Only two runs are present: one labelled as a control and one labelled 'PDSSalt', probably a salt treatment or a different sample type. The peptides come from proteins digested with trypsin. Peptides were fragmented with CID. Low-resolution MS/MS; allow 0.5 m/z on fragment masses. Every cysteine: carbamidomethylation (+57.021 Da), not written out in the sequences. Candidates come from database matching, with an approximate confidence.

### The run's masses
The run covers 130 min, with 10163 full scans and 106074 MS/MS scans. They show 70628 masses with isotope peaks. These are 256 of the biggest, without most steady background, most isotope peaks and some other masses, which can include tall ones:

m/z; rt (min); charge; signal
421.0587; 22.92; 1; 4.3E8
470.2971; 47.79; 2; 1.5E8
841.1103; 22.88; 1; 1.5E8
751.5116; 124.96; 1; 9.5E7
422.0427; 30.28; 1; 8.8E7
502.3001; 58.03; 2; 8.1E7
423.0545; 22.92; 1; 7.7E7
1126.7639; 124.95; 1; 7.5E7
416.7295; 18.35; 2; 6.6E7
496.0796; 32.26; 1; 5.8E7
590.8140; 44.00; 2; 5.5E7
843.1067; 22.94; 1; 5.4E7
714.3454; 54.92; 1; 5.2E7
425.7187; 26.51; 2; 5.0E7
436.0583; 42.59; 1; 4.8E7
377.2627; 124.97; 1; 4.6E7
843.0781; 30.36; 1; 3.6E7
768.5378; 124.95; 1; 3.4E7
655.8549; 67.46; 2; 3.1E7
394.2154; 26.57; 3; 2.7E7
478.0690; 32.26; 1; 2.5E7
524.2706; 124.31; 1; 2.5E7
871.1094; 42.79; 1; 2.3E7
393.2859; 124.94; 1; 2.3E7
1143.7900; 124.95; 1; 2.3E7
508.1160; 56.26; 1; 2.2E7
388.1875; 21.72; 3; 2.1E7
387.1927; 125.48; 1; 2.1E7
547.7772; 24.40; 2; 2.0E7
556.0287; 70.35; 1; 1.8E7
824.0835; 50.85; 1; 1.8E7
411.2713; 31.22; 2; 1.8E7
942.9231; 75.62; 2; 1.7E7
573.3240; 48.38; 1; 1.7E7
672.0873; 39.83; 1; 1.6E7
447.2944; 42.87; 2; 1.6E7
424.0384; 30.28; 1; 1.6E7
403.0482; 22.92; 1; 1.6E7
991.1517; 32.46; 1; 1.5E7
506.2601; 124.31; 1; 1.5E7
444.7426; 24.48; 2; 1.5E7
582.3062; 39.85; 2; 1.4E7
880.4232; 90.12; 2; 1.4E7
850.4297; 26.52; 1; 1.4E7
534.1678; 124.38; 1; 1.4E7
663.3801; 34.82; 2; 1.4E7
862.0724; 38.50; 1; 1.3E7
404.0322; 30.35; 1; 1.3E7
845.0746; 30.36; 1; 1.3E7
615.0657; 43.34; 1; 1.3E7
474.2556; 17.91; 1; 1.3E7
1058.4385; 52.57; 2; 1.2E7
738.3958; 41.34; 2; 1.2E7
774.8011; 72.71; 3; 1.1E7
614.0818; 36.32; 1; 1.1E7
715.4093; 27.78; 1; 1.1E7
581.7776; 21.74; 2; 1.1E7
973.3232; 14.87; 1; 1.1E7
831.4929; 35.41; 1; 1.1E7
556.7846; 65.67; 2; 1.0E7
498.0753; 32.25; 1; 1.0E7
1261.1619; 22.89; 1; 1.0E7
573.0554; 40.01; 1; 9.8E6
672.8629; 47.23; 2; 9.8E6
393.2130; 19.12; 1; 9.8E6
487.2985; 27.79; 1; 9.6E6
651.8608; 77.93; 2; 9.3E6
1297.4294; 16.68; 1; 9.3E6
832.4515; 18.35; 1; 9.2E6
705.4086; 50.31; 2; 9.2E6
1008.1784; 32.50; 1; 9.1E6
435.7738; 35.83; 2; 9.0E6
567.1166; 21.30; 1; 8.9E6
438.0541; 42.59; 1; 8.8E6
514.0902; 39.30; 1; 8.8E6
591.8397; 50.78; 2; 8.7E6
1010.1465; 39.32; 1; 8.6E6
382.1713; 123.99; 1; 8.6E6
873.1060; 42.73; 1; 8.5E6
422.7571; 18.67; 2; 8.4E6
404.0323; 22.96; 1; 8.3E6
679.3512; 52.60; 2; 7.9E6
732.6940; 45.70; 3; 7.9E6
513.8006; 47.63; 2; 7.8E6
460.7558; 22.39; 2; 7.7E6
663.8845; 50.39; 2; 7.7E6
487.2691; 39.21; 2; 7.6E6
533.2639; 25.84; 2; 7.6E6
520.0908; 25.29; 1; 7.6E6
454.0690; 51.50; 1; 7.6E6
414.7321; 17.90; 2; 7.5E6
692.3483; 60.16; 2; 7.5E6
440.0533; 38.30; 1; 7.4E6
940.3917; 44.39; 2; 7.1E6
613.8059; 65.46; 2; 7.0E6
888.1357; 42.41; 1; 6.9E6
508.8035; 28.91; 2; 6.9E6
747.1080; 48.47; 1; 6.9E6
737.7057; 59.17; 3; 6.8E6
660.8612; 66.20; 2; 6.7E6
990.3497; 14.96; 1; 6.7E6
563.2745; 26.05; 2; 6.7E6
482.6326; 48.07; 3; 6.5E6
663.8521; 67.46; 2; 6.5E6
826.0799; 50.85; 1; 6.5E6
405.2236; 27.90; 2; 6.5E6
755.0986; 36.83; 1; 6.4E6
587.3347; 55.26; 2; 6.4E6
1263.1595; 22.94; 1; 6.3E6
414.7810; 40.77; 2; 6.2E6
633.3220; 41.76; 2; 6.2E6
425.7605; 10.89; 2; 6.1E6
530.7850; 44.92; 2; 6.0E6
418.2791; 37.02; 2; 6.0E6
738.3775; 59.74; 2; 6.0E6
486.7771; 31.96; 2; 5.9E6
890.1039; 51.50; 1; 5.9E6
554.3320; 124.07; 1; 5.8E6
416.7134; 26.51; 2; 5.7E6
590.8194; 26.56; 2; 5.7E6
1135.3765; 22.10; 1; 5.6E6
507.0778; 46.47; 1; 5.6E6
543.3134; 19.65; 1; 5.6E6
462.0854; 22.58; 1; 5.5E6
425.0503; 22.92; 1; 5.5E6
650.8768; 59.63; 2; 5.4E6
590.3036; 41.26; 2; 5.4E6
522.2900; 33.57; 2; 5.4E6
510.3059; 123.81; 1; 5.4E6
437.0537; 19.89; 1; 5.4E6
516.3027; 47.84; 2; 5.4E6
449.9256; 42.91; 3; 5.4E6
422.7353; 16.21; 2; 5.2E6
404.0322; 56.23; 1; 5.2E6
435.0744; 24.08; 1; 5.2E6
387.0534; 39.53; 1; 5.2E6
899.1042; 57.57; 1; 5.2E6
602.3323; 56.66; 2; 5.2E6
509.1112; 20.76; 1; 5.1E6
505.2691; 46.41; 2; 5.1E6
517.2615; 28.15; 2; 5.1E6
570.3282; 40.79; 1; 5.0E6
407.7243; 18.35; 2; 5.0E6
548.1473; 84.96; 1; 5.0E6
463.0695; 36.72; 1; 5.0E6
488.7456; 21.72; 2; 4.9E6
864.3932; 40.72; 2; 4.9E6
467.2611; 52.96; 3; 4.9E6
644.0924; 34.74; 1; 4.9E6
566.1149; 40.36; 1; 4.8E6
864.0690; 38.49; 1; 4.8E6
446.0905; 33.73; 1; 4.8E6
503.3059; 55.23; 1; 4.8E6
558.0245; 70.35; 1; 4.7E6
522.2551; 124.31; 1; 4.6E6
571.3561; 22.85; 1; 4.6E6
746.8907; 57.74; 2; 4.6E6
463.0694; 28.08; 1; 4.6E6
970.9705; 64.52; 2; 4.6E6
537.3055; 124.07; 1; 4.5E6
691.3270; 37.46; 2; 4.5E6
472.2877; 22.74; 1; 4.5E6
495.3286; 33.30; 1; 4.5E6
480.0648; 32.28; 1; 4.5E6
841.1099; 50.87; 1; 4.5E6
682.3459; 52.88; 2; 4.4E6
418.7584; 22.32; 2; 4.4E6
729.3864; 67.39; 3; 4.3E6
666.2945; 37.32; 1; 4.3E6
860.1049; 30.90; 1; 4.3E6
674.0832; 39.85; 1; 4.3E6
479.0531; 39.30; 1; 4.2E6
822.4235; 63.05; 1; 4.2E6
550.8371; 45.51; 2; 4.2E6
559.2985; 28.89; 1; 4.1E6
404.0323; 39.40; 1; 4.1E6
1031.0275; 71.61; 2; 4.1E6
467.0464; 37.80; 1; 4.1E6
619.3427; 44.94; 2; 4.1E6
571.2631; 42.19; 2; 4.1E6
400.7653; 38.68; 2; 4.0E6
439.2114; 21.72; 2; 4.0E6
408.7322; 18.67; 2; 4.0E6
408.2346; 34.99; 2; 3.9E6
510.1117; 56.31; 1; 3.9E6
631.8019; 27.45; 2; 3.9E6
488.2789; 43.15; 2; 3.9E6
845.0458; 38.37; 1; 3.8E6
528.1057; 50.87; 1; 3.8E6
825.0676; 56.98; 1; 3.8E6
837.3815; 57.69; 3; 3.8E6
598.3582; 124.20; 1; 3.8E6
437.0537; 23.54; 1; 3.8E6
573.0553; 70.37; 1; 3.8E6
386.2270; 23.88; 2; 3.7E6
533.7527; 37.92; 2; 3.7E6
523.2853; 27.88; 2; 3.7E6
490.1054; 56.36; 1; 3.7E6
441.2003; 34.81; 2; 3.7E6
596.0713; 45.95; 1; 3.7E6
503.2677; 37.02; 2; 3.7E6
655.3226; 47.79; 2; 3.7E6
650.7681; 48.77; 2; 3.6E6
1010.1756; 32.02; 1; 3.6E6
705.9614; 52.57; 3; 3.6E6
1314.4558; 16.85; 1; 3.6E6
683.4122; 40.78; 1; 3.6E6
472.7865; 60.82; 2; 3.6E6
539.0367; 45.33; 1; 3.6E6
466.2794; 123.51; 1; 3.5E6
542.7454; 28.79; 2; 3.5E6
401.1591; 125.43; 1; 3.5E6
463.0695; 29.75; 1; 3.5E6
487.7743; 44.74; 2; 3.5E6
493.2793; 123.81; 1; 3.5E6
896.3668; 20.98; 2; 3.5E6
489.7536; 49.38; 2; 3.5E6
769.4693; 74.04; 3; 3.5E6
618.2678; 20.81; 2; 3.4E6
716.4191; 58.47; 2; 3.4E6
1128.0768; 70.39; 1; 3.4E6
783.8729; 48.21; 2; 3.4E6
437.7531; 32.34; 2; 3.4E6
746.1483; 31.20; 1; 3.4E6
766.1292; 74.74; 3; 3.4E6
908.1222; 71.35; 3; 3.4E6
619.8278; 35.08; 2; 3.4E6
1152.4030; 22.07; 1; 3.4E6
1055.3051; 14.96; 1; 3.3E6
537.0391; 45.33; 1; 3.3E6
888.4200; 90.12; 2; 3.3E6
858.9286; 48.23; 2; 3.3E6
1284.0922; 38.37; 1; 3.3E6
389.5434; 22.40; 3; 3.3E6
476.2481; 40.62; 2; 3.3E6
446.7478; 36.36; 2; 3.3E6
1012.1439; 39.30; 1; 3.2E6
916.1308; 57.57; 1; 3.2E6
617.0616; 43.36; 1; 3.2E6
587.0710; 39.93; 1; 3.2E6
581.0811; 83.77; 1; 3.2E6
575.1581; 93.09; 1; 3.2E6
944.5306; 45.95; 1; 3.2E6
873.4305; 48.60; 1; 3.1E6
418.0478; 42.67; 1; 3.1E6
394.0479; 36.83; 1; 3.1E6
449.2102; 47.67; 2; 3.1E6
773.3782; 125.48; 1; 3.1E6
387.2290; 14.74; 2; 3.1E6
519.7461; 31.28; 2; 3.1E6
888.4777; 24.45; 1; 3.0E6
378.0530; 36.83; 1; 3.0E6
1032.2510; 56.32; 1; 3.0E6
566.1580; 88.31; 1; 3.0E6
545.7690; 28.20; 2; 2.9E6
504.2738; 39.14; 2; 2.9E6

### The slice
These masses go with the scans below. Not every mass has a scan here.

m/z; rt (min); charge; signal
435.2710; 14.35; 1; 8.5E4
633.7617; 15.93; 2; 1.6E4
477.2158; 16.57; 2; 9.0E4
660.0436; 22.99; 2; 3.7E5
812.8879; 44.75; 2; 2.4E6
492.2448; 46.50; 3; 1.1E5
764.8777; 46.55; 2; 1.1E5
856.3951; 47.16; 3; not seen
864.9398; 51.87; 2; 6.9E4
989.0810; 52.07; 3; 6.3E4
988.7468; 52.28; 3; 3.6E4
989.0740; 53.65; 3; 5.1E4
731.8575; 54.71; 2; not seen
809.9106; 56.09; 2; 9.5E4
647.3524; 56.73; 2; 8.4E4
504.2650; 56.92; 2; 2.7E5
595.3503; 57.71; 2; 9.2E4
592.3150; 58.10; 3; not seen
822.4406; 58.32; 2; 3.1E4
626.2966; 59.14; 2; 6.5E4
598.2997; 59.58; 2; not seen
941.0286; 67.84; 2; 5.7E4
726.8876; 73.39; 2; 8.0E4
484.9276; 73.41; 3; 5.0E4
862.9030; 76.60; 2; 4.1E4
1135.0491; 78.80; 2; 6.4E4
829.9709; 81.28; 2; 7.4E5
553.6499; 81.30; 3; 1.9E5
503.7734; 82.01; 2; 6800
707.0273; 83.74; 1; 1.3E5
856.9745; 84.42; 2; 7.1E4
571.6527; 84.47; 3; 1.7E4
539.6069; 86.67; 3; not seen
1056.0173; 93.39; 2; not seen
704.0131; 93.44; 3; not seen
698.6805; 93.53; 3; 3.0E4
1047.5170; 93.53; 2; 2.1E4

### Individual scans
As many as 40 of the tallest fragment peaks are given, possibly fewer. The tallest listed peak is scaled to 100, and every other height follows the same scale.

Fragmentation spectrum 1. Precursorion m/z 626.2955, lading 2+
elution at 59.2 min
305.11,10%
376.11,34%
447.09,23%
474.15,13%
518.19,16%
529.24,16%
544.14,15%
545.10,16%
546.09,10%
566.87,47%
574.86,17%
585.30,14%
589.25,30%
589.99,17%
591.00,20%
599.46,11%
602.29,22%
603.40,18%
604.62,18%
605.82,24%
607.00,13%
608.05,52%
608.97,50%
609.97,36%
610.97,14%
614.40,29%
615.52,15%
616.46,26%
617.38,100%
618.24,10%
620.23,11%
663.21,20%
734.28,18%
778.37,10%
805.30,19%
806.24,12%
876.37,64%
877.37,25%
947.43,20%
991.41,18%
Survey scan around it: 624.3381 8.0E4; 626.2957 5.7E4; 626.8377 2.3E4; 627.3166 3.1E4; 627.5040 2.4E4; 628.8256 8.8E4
Annotated peaks: 305.11 y4, 376.11 y5, 447.09 y6, 518.19 y7, 589.25 y8, 617.38 precursor-H2O^2+, 663.21 b6, 734.28 b7, 805.30 b8, 806.24 b8 M+1, 876.37 b9, 877.37 b9 M+1, 947.43 b10
Candidate sequences: {"FTAEDVAAAAGGAT": 0.90}

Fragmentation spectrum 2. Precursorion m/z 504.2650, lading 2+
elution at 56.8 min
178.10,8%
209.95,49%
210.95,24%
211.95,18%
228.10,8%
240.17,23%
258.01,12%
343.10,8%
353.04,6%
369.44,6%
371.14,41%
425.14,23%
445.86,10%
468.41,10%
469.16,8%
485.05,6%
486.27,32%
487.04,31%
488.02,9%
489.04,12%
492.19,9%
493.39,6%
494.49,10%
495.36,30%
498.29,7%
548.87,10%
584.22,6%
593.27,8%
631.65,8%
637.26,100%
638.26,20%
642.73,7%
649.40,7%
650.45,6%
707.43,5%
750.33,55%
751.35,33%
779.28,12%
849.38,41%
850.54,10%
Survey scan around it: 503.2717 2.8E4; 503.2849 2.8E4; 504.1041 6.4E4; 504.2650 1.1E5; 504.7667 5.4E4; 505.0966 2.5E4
Annotated peaks: 240.17 b3-H2O, 258.01 b3, 343.10 a4, 353.04 b4-H2O, 371.14 b4, 425.14 y3, 495.36 precursor-H2O^2+, 637.26 y5, 638.26 y5 M+1, 750.33 y6, 751.35 y6 M+1, 849.38 y7, 850.54 y7 M+1
Candidate sequences: {"ASVLPDMFK": 0.85}

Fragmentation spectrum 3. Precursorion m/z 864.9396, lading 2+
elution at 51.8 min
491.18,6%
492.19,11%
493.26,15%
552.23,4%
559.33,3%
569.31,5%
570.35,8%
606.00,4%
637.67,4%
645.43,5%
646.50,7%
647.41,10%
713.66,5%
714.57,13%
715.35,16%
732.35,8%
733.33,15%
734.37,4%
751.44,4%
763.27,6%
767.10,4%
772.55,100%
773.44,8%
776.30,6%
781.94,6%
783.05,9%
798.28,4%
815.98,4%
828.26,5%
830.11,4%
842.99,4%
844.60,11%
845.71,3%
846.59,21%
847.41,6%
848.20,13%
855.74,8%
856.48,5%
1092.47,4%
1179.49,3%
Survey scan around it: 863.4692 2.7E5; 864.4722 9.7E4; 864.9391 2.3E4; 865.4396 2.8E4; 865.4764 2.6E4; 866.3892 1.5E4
Annotated peaks: 733.33 b9-H2O, 751.44 b9, 772.55 y17^2+, 776.30 y8, 855.74 precursor-H2O^2+, 1092.47 y12, 1179.49 y13
Candidate sequences: {"ANPGPISGGMAPIYGAAGK": 0.90}

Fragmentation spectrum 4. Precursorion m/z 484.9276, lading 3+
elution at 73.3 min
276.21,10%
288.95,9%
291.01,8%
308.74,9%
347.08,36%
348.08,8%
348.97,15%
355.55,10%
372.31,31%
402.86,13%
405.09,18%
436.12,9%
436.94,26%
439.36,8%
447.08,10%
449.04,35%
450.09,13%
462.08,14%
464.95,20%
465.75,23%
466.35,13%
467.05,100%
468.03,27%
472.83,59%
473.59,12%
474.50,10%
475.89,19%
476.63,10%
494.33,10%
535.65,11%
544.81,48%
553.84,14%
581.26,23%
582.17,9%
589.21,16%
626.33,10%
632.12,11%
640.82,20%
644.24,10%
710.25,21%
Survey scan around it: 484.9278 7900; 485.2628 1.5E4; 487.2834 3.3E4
Annotated peaks: 276.21 y2, 291.01 y5^2+, 347.08 y3, 372.31 b8^2+, 405.09 y7^2+, 436.94 b9^2+, 494.33 y4, 544.81 b11-H2O^2+, 553.84 b11^2+, 581.26 y5, 582.17 y5 M+1, 589.21 b12^2+, 640.82 y12^2+, 644.24 b7, 710.25 y6
Candidate sequences: {"TASVATLVESFATR": 0.99}

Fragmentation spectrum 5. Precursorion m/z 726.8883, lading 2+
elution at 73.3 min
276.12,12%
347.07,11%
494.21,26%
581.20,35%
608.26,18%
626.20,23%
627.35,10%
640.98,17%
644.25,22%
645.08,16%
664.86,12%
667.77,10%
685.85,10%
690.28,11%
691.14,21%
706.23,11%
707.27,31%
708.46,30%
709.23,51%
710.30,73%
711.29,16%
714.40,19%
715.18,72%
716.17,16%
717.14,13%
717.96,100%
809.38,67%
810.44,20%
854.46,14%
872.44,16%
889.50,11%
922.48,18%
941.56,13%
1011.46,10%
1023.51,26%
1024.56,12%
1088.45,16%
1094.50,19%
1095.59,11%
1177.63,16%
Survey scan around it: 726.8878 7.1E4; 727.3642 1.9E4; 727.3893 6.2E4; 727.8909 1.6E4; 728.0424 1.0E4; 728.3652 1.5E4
The same neutral mass as scan 4, at another charge and at about the same time. The peaks in common include scan 4's b7, y2, y3, y4, y5, y6 and y12^2+.
Annotated peaks: 276.12 y2, 347.07 y3, 494.21 y4, 581.20 y5, 640.98 y12^2+, 644.25 b7, 710.30 y6, 711.29 y6 M+1, 717.96 precursor-H2O^2+, 809.38 y7, 810.44 y7 M+1, 854.46 b9-H2O, 872.44 b9, 922.48 y8, 1023.51 y9, 1024.56 y9 M+1, 1088.45 b11-H2O, 1094.50 y10, 1095.59 y10 M+1, 1177.63 b12
Candidate sequences: {"TASVATLVESFATR": 0.99}

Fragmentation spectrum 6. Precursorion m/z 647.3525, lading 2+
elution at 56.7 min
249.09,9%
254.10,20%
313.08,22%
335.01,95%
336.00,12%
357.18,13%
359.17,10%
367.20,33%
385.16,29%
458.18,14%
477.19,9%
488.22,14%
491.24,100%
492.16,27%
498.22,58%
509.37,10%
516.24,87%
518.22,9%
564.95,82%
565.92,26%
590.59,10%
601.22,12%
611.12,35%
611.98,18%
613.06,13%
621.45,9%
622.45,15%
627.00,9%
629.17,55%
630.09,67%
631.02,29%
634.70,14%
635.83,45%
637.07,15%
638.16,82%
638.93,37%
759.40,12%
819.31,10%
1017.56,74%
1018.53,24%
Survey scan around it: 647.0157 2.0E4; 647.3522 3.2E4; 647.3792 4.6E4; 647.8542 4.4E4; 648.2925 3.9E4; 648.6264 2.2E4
Annotated peaks: 249.09 a2, 359.17 y3, 458.18 y4, 509.37 y10^2+, 518.22 b5-NH3, 638.16 precursor-H2O^2+, 759.40 y7, 819.31 b8-NH3, 1017.56 y10, 1018.53 y10 M+1
Candidate sequences: {"LYSGNLGMVALR": 0.90}

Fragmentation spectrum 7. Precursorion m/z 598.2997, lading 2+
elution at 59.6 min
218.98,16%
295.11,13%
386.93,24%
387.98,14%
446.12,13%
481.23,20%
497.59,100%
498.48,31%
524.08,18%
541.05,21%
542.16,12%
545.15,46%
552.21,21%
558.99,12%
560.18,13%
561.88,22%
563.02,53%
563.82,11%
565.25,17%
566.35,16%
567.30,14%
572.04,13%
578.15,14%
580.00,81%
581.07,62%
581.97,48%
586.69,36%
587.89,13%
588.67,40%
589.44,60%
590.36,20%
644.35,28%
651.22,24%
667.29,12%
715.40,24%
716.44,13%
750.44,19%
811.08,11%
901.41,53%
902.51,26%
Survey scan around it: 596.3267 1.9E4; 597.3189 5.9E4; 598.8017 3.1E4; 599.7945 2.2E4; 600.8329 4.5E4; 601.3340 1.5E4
Annotated peaks: 295.11 b2, 446.12 y4, 481.23 b3, 524.08 a4, 545.15 y5, 552.21 b4, 589.44 precursor-H2O^2+, 644.35 y6, 651.22 b5, 715.40 y7, 716.44 y7 M+1, 750.44 b6, 901.41 y8, 902.51 y8 M+1
Candidate sequences: {"YMWAVVDGVR": 0.99}

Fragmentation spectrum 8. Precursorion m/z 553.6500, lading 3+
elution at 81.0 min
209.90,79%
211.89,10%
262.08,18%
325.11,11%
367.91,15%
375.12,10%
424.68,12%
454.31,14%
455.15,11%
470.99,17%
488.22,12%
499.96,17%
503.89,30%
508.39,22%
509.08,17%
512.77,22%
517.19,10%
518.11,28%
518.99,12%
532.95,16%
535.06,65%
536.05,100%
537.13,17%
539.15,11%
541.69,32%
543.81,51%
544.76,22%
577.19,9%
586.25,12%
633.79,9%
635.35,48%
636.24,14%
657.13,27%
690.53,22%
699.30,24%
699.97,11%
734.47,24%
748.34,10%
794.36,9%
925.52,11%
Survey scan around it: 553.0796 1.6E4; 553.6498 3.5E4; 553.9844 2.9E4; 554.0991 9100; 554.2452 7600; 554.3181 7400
Annotated peaks: 262.08 y2, 367.91 y6^2+, 375.12 y3, 454.31 b10-H2O^2+, 488.22 y4, 503.89 b11-H2O^2+, 508.39 y9^2+, 512.77 b11^2+, 586.25 b12^2+, 633.79 b13-H2O^2+, 635.35 y5, 636.24 y5 M+1, 657.13 y12^2+, 690.53 b14-H2O^2+, 699.30 b14^2+, 734.47 y6, 794.36 b9-H2O, 925.52 b10
Candidate sequences: {"SGTTPLSPAIVFILDK": 0.99}

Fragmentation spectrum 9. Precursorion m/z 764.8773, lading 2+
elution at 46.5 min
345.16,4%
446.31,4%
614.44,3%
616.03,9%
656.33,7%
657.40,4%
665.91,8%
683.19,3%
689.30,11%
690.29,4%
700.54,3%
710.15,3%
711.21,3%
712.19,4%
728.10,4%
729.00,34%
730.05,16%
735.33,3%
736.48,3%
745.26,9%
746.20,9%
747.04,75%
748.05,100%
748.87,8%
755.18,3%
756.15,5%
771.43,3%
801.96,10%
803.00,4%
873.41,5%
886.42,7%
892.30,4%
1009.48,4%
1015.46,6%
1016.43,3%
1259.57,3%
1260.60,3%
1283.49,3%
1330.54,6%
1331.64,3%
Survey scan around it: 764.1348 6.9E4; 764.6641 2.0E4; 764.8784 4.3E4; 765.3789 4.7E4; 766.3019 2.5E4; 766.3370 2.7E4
Annotated peaks: 345.16 y3, 446.31 y4, 656.33 y6, 657.40 y6 M+1, 665.91 y12^2+, 771.43 y7, 873.41 b8, 886.42 y8, 1015.46 y9, 1016.43 y9 M+1, 1259.57 y11, 1260.60 y11 M+1, 1283.49 b12, 1330.54 y12, 1331.64 y12 M+1
Candidate sequences: {"VVADEEDDPLTVAR": 0.90}

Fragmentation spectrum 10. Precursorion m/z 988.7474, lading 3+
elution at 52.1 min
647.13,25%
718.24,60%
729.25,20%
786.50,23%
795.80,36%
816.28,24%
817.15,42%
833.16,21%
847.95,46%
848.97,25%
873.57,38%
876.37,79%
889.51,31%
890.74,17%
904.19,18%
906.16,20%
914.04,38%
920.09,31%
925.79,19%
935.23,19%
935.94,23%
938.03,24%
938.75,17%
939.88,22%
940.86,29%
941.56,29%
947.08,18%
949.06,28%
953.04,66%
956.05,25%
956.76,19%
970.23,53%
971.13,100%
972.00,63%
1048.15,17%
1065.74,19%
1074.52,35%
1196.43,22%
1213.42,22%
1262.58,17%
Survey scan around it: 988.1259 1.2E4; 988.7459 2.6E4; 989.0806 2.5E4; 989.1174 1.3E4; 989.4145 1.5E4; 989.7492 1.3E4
Annotated peaks: 647.13 y7, 718.24 y8, 817.15 y9, 847.95 y20^2+, 876.37 y21^2+, 904.19 b9-H2O, 940.86 y22^2+, 953.04 b20^2+, 1074.52 b23^2+, 1196.43 b11-NH3, 1213.42 b11
Candidate sequences: {"DFGSENTNGYQGGYGGVGSGDGAVAGGGDGER": 0.60}

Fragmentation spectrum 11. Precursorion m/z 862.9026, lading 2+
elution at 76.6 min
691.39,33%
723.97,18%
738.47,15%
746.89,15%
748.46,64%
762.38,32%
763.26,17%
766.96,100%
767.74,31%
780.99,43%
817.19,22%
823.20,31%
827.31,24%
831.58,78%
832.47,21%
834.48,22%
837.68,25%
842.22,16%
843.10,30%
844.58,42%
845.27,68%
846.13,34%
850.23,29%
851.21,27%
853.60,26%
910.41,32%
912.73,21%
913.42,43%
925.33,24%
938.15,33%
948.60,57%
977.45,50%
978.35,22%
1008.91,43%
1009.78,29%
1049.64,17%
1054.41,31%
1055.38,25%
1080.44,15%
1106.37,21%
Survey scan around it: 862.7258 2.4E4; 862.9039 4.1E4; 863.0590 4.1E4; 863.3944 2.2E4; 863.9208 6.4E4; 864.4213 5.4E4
Annotated peaks: -
Candidate sequences: unknown

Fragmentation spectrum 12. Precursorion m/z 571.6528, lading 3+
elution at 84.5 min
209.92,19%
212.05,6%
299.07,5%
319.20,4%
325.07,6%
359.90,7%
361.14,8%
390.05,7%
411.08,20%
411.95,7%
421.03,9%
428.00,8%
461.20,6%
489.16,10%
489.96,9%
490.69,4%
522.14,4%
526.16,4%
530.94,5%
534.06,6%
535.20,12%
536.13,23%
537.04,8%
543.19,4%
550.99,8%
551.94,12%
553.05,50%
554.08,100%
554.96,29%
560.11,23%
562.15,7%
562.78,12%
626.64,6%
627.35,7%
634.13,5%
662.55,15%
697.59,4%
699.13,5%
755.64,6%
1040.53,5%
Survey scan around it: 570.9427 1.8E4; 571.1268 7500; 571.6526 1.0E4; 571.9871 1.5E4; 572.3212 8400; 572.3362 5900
Annotated peaks: 299.07 b3, 319.20 y3, 390.05 y4, 411.08 b4-NH3, 411.95 b4-NH3 M+1, 428.00 b4, 543.19 y6-NH3, 560.11 y6, 626.64 b12^2+, 662.55 b13^2+, 1040.53 b10
Candidate sequences: {"NAIELGLLDTLVAADGK": 0.90}

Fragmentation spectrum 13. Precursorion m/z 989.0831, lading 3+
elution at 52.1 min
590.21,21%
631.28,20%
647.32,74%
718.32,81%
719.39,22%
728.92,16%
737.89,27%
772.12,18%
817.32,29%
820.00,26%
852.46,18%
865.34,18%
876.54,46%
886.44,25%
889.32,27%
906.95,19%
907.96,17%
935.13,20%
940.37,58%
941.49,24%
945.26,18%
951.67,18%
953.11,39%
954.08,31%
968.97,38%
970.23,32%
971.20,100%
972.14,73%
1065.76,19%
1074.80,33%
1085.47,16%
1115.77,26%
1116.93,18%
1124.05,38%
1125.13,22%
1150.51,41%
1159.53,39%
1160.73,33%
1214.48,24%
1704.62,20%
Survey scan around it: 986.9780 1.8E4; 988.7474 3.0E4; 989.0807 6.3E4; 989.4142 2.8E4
Annotated peaks: 590.21 y6, 631.28 y15^2+, 647.32 y7, 718.32 y8, 719.39 y8 M+1, 728.92 y18-H2O^2+, 737.89 y18^2+, 817.32 y9, 852.46 b17^2+, 865.34 b8, 876.54 y21^2+, 940.37 y22^2+, 945.26 y11, 953.11 b20^2+, 1065.76 b23-H2O^2+, 1074.80 b23^2+, 1085.47 b10, 1124.05 b24^2+, 1150.51 b25-H2O^2+, 1159.53 b25^2+
Candidate sequences: {"DFGSENTNGYQGGYGGVGSGDGAVAGGGDGER isolated at M+1": 0.90}

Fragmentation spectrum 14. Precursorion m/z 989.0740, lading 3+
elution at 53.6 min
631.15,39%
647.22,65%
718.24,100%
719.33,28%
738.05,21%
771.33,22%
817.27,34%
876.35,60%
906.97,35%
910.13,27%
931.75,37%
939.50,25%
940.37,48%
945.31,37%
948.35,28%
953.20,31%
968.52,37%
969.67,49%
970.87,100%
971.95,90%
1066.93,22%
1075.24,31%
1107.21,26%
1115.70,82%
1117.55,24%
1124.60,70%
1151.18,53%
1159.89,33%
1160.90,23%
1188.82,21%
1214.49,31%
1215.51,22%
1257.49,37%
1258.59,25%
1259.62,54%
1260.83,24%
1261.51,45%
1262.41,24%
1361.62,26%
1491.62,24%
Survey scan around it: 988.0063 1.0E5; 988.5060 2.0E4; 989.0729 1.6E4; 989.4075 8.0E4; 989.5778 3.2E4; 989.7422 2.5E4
Annotated peaks: 647.22 y7, 718.24 y8, 719.33 y8 M+1, 738.05 y18^2+, 817.27 y9, 876.35 y21^2+, 940.37 y22^2+, 945.31 y11, 953.20 b20^2+, 1075.24 b23^2+, 1117.55 y13, 1124.60 b24^2+, 1159.89 b25^2+, 1188.82 b26^2+, 1214.49 b11, 1261.51 y15, 1262.41 y15 M+1, 1491.62 b14
Candidate sequences: {"DFGSENTN(+0.98)GYQGGYGGVGSGDGAVAGGGDGER": 0.70, "DFGSEN(+0.98)TNGYQGGYGGVGSGDGAVAGGGDGER": 0.20}
Positional isomers that this scan does not fully resolve.

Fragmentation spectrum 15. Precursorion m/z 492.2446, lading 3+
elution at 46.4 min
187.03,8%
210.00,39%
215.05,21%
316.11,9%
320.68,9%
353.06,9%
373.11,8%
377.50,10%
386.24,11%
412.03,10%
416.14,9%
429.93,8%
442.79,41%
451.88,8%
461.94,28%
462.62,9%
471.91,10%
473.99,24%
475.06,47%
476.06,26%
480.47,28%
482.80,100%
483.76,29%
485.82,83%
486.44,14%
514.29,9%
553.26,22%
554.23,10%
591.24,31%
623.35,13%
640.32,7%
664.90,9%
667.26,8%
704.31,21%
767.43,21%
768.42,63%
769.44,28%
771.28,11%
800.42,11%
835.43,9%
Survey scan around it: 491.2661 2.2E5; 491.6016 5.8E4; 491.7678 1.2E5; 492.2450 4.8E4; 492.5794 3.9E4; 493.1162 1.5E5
Annotated peaks: 320.68 b6^2+, 386.24 b7^2+, 442.79 b8^2+, 461.94 y8^2+, 486.44 precursor-H2O^3+, 553.26 b5, 554.23 b5 M+1, 591.24 y5, 640.32 b6, 664.90 b12^2+, 704.31 y6, 771.28 b7, 835.43 y7
Candidate sequences: {"DRPAISMIEDAEK": 0.99}

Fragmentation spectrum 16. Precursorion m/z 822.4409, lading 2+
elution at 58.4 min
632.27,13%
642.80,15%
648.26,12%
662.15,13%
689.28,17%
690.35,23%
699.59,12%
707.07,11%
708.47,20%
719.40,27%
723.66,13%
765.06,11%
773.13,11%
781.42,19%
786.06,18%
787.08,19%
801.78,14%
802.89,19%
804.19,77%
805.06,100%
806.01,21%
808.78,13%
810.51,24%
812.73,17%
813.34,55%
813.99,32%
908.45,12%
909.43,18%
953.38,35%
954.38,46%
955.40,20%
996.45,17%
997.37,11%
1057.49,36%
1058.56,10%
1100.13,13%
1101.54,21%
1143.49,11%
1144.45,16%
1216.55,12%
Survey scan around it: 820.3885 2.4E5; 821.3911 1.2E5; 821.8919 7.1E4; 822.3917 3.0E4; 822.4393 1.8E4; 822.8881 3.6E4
Annotated peaks: 773.13 y14^2+, 813.34 precursor-H2O^2+, 1057.49 y9, 1058.56 y9 M+1, 1144.45 y10
Candidate sequences: {"VVISTSPQWGAELTR": 0.90}

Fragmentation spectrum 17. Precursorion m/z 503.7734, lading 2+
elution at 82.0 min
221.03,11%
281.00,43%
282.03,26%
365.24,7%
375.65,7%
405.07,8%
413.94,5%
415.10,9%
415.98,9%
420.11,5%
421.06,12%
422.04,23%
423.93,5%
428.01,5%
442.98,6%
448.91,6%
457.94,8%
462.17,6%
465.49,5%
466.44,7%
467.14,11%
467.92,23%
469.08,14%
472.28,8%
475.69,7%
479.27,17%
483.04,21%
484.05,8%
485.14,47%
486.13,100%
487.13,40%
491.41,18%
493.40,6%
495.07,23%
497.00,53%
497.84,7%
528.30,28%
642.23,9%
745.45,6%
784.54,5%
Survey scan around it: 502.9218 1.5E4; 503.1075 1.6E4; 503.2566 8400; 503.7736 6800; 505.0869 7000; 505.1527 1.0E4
Annotated peaks: 365.24 y4, 415.10 b4, 462.17 y5-NH3, 479.27 y5, 528.30 b5, 642.23 b6, 745.45 y8-NH3, 784.54 b8
Candidate sequences: {"MLLGLNAAGF": 0.55}

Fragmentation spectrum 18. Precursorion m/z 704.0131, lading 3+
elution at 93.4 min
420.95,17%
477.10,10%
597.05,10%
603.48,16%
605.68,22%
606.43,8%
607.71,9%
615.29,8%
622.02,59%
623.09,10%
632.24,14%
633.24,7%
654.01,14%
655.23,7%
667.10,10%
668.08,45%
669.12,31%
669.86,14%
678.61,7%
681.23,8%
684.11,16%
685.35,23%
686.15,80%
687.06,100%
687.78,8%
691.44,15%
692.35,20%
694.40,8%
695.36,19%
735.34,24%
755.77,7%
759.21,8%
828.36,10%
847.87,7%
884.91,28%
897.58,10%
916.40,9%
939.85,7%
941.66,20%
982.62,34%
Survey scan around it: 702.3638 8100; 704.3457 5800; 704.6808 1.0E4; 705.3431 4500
Annotated peaks: 477.10 y4, 632.24 b12^2+, 669.86 y12^2+, 687.78 b13-H2O^2+, 735.34 y13^2+, 828.36 y15^2+, 884.91 y16^2+, 897.58 b16^2+, 941.66 y17^2+, 982.62 b18^2+
Candidate sequences: {"DLILSVMSAM(+15.99)GEEQICAVK": 0.75, "DLILSVM(+15.99)SAMGEEQICAVK": 0.10}
Positional isomers that this scan does not fully resolve.

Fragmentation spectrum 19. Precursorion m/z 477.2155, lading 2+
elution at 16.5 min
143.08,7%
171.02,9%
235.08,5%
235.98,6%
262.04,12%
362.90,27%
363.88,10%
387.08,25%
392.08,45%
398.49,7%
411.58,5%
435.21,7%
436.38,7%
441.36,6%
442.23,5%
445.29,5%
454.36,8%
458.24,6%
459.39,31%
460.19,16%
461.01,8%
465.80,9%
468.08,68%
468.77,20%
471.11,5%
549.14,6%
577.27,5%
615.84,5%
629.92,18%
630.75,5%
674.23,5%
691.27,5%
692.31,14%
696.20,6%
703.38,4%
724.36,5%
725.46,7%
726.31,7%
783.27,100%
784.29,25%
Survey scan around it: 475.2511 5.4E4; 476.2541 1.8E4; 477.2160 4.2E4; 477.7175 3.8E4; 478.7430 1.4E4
Annotated peaks: 143.08 a2, 171.02 b2, 262.04 y2, 387.08 b4-H2O, 392.08 y7^2+, 458.24 b5-H2O, 468.08 precursor-H2O^2+, 549.14 y5, 577.27 b6, 674.23 b7-H2O, 692.31 b7, 696.20 y6, 783.27 y7, 784.29 y7 M+1
Candidate sequences: {"AVSM(+15.99)ATDDK": 0.90}

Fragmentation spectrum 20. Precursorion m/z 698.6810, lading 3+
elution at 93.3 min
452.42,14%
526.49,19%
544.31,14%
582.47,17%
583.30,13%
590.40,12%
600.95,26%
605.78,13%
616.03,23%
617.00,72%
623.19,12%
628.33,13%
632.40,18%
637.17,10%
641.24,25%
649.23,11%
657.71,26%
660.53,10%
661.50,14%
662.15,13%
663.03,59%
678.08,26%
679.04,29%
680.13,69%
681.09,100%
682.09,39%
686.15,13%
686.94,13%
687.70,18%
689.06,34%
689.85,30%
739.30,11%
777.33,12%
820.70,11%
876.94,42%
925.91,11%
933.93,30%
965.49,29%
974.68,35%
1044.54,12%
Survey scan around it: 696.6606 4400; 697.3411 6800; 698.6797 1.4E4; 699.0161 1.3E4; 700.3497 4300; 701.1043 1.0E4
Annotated peaks: 590.40 y5, 641.24 b6, 662.15 y12^2+, 680.13 b13-H2O^2+, 689.06 b13^2+, 777.33 y14^2+, 820.70 y15^2+, 876.94 y16^2+, 933.93 y17^2+, 965.49 b18-H2O^2+, 974.68 b18^2+
Candidate sequences: {"DLILSVMSAMGEEQICAVK": 0.90}

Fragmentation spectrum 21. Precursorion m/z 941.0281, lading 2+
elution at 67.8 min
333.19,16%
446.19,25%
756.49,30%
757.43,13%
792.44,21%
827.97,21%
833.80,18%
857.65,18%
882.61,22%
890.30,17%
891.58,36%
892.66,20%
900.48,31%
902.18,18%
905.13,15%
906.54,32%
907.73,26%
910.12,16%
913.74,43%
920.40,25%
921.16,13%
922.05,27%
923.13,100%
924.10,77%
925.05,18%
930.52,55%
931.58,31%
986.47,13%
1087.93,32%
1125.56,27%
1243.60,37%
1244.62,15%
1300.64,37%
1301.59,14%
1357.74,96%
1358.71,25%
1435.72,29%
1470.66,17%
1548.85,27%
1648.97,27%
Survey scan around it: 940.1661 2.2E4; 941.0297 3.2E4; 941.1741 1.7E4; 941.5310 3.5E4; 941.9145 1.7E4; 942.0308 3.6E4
Annotated peaks: 333.19 y3, 446.19 y4, 756.49 y8, 757.43 y8 M+1, 792.44 y16^2+, 827.97 y17^2+, 986.47 y10, 1125.56 b11, 1243.60 y12, 1244.62 y12 M+1, 1300.64 y13, 1301.59 y13 M+1, 1357.74 y14, 1358.71 y14 M+1, 1435.72 b15, 1470.66 y15, 1548.85 b16
Candidate sequences: {"IIALLGGPCTEGPGVIVSK": 0.99}

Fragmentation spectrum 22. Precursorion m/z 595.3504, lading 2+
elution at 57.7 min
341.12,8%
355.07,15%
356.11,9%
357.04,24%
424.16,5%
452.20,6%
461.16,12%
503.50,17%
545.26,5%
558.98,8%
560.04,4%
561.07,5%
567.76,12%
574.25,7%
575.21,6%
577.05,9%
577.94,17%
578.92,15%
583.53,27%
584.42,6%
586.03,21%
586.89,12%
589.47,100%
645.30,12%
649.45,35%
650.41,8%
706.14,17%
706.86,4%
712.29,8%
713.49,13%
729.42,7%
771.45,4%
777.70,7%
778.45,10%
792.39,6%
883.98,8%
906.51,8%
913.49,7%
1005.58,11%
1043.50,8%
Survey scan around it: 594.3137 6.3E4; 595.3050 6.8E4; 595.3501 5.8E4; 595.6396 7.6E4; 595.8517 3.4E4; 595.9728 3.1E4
Annotated peaks: 461.16 y4, 503.50 y9^2+, 545.26 b5, 574.25 y5, 645.30 y6, 712.29 b7-NH3, 729.42 b7, 792.39 y7, 906.51 y8, 1005.58 y9, 1043.50 b10
Candidate sequences: {"AIVNFALSQVK": 0.99}

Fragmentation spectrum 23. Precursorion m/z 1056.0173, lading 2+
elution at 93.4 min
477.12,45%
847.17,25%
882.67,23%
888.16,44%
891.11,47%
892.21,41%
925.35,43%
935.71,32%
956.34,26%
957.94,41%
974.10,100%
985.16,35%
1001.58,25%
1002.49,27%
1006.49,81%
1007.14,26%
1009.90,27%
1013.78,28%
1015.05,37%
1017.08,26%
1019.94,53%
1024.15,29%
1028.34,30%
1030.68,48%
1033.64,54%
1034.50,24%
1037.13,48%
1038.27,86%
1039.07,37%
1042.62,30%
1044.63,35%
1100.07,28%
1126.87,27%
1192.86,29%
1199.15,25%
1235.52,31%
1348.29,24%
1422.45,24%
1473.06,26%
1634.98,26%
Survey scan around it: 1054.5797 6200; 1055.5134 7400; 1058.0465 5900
Annotated peaks: 477.12 y4, 847.17 y7, 1033.64 y9, 1034.50 y9 M+1, 1235.52 y11
Candidate sequences: {"DLILSVM(+15.99)SAMGEEQICAVK isolated at M+1": 0.35, "DLILSVMSAM(+15.99)GEEQICAVK isolated at M+1": 0.05}
Positional isomers that this scan does not fully resolve.

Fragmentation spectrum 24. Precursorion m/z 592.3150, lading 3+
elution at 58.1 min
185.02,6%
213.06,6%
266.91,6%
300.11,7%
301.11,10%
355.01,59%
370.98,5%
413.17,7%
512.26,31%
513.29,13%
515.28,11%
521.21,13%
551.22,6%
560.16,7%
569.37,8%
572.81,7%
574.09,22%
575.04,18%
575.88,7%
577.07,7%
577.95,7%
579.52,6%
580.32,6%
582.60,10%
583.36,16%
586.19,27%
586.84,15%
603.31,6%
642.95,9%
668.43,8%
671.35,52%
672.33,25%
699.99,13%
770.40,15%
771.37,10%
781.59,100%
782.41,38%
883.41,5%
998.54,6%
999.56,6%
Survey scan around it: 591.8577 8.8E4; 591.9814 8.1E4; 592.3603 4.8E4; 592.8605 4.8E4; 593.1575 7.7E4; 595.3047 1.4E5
Annotated peaks: 185.02 a2, 213.06 b2, 551.22 b11^2+, 560.16 y4, 603.31 b5, 642.95 y12^2+, 699.99 y13^2+, 781.59 y14^2+
Candidate sequences: {"LVYNLPGTGGELHFTR isolated at M+1": 0.75}

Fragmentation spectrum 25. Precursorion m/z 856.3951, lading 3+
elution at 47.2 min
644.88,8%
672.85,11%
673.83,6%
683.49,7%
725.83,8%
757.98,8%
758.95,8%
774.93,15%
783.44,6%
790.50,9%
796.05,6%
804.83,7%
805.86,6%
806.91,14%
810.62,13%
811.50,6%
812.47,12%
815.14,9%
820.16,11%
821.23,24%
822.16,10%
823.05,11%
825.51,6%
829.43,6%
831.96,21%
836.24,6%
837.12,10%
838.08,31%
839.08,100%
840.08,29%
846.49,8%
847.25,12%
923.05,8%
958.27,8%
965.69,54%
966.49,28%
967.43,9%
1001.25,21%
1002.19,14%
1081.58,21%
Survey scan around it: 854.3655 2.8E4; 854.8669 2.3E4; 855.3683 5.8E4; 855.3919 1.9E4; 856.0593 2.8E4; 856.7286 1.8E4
Annotated peaks: -
Candidate sequences: unidentified

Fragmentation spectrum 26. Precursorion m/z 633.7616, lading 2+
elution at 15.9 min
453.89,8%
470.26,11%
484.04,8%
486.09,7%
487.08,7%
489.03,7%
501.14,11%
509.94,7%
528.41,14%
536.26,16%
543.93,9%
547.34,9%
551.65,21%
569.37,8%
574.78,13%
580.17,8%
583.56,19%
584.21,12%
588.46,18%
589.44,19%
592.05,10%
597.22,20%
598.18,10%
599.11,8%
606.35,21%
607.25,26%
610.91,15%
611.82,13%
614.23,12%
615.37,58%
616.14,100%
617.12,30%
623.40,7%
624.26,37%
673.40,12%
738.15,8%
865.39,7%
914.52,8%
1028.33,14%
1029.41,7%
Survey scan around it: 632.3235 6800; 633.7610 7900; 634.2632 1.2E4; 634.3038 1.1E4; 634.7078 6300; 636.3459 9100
Annotated peaks: 569.37 a5, 580.17 b5-NH3, 583.56 y9^2+, 597.22 b5, 598.18 b5 M+1, 624.26 precursor-H2O^2+, 914.52 y7, 1028.33 y8, 1029.41 y8 M+1
Candidate sequences: {"THNEDMNYSR": 0.75}

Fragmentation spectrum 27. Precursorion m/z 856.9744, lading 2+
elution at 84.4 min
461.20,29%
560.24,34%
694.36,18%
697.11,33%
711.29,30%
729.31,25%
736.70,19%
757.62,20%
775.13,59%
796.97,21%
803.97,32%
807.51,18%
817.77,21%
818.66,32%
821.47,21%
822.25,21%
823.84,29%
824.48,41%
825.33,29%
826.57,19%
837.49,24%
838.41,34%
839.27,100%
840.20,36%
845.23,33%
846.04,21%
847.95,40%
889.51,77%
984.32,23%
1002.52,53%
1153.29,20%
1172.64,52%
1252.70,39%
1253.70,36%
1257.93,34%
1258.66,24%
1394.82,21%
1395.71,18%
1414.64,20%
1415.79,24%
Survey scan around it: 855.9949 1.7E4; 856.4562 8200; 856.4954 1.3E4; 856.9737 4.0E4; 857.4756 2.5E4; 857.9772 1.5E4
Annotated peaks: 461.20 y5, 560.24 y6, 694.36 b7-NH3, 711.29 b7, 807.51 b8-NH3, 824.48 b8, 847.95 precursor-H2O^2+, 889.51 y9, 1002.52 y10, 1172.64 y12, 1252.70 b12, 1253.70 b12 M+1, 1394.82 b14, 1395.71 b14 M+1, 1414.64 y14
Candidate sequences: {"NAIELGLLDTLVAADGK": 0.90}

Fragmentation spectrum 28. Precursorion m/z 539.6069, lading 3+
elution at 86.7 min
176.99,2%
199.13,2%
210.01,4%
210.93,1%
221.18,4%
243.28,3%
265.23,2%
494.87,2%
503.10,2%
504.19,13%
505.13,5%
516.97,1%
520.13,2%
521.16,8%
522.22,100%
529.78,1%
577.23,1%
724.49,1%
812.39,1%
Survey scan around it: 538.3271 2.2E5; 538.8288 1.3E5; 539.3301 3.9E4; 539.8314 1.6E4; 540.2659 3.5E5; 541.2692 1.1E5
Annotated peaks: -
Candidate sequences: {"SFQYVSDLVEGLMK isolated at M+1": 0.60}

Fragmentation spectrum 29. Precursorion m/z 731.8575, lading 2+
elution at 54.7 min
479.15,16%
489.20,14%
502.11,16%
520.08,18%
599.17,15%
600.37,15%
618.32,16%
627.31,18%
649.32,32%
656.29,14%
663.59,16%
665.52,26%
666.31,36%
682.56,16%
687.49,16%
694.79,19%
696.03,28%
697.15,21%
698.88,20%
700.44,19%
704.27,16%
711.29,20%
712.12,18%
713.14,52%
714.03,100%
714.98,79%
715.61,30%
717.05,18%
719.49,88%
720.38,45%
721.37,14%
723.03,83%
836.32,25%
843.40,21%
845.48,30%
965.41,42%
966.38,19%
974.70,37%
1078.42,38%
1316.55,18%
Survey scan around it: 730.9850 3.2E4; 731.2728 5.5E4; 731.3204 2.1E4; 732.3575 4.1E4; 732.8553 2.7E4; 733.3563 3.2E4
Annotated peaks: 489.20 y5, 618.32 y6, 627.31 b6, 723.03 precursor-H2O^2+, 836.32 y8, 845.48 b8, 965.41 y9, 966.38 y9 M+1, 1078.42 y10, 1316.55 b13
Candidate sequences: {"AEAILESMEGGDIK": 0.99}

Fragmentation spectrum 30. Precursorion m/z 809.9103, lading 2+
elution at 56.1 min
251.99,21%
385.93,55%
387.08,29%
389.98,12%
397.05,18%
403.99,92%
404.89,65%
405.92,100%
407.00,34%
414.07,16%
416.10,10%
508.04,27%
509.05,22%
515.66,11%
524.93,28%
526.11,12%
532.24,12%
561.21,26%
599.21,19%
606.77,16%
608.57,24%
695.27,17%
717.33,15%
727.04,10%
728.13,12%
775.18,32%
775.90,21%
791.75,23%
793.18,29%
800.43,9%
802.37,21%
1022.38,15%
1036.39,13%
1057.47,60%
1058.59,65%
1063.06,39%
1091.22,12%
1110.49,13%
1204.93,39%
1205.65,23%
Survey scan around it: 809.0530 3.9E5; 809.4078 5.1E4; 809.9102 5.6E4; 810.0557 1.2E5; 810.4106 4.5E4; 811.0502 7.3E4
Annotated peaks: 397.05 b4-NH3, 414.07 b4, 561.21 b5, 717.33 y6, 800.43 precursor-H2O^2+, 802.37 a8, 1057.47 y10
Candidate sequences: {"ANEVFPDGAQSELLK isolated at M+1": 0.60}

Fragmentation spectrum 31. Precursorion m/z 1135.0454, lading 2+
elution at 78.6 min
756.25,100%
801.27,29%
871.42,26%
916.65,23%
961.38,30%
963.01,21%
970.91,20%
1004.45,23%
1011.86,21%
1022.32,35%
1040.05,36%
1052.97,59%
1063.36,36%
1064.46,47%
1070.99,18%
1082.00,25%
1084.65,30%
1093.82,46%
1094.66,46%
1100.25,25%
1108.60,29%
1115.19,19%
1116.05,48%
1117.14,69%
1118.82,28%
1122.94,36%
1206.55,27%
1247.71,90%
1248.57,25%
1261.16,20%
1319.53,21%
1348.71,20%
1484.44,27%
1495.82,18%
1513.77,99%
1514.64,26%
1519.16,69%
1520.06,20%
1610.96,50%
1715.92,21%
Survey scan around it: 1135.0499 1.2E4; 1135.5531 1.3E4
Annotated peaks: 756.25 y6, 970.91 y17^2+, 1004.45 b9-H2O, 1022.32 b9, 1063.36 y9, 1206.55 b11, 1247.71 y11, 1248.57 y11 M+1, 1348.71 y12, 1495.82 b14-H2O, 1513.77 b14, 1514.64 b14 M+1, 1610.96 y14
Candidate sequences: {"SEILESFDTPSPPIPSFDYK": 0.90}

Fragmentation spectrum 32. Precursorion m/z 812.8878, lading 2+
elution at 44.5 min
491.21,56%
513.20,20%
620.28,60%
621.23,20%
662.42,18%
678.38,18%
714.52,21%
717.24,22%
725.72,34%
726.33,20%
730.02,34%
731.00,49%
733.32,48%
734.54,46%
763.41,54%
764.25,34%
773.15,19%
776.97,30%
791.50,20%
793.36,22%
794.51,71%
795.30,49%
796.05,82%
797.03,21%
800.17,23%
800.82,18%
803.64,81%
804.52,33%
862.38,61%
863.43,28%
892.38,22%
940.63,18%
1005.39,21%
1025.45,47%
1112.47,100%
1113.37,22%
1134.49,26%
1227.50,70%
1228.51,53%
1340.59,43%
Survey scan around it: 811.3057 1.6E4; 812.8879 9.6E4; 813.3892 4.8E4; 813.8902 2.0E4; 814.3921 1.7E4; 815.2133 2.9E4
Annotated peaks: 491.21 y5, 513.20 b5, 620.28 y6, 621.23 y6 M+1, 733.32 y7, 763.41 b7 or y14^2+, 803.64 precursor-H2O^2+, 862.38 y8, 863.43 y8 M+1, 892.38 b8, 1005.39 b9, 1025.45 y9, 1112.47 y10, 1113.37 y10 M+1, 1134.49 b10, 1227.50 y11, 1228.51 y11 M+1, 1340.59 y12
Candidate sequences: {"VGQLDSYEIEGGETK": 0.99}

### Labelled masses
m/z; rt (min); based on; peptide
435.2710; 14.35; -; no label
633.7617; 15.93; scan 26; THNEDMNYSR (uncertain)
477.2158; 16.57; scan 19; AVSM(+15.99)ATDDK
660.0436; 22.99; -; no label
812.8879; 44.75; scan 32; VGQLDSYEIEGGETK
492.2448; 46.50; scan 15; DRPAISMIEDAEK
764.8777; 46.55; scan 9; VVADEEDDPLTVAR
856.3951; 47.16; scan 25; no label
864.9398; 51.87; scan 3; ANPGPISGGMAPIYGAAGK
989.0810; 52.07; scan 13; DFGSENTNGYQGGYGGVGSGDGAVAGGGDGER isolated at M+1
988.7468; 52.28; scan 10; DFGSENTNGYQGGYGGVGSGDGAVAGGGDGER (uncertain)
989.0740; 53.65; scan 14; DFGSENTN(+0.98)GYQGGYGGVGSGDGAVAGGGDGER (site uncertain)
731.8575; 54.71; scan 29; AEAILESMEGGDIK
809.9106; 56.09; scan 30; ANEVFPDGAQSELLK isolated at M+1 (uncertain)
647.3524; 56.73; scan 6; LYSGNLGMVALR
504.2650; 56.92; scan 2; ASVLPDMFK
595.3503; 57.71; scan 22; AIVNFALSQVK
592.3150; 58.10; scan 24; LVYNLPGTGGELHFTR isolated at M+1 (uncertain)
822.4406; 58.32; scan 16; VVISTSPQWGAELTR
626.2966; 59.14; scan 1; FTAEDVAAAAGGAT
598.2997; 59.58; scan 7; YMWAVVDGVR
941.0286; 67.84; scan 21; IIALLGGPCTEGPGVIVSK
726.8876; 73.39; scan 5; TASVATLVESFATR
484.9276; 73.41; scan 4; TASVATLVESFATR
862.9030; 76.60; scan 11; no label
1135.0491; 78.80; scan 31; SEILESFDTPSPPIPSFDYK
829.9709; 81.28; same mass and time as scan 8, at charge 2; SGTTPLSPAIVFILDK
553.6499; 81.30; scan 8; SGTTPLSPAIVFILDK
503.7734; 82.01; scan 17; MLLGLNAAGF (uncertain)
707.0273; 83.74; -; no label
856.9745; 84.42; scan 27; NAIELGLLDTLVAADGK
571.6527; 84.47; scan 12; NAIELGLLDTLVAADGK
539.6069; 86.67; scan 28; SFQYVSDLVEGLMK isolated at M+1 (uncertain)
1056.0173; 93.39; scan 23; DLILSVM(+15.99)SAMGEEQICAVK isolated at M+1 (only a guess)
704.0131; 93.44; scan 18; DLILSVMSAM(+15.99)GEEQICAVK (site uncertain)
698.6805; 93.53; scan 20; DLILSVMSAMGEEQICAVK
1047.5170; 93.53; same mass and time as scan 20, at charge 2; DLILSVMSAMGEEQICAVK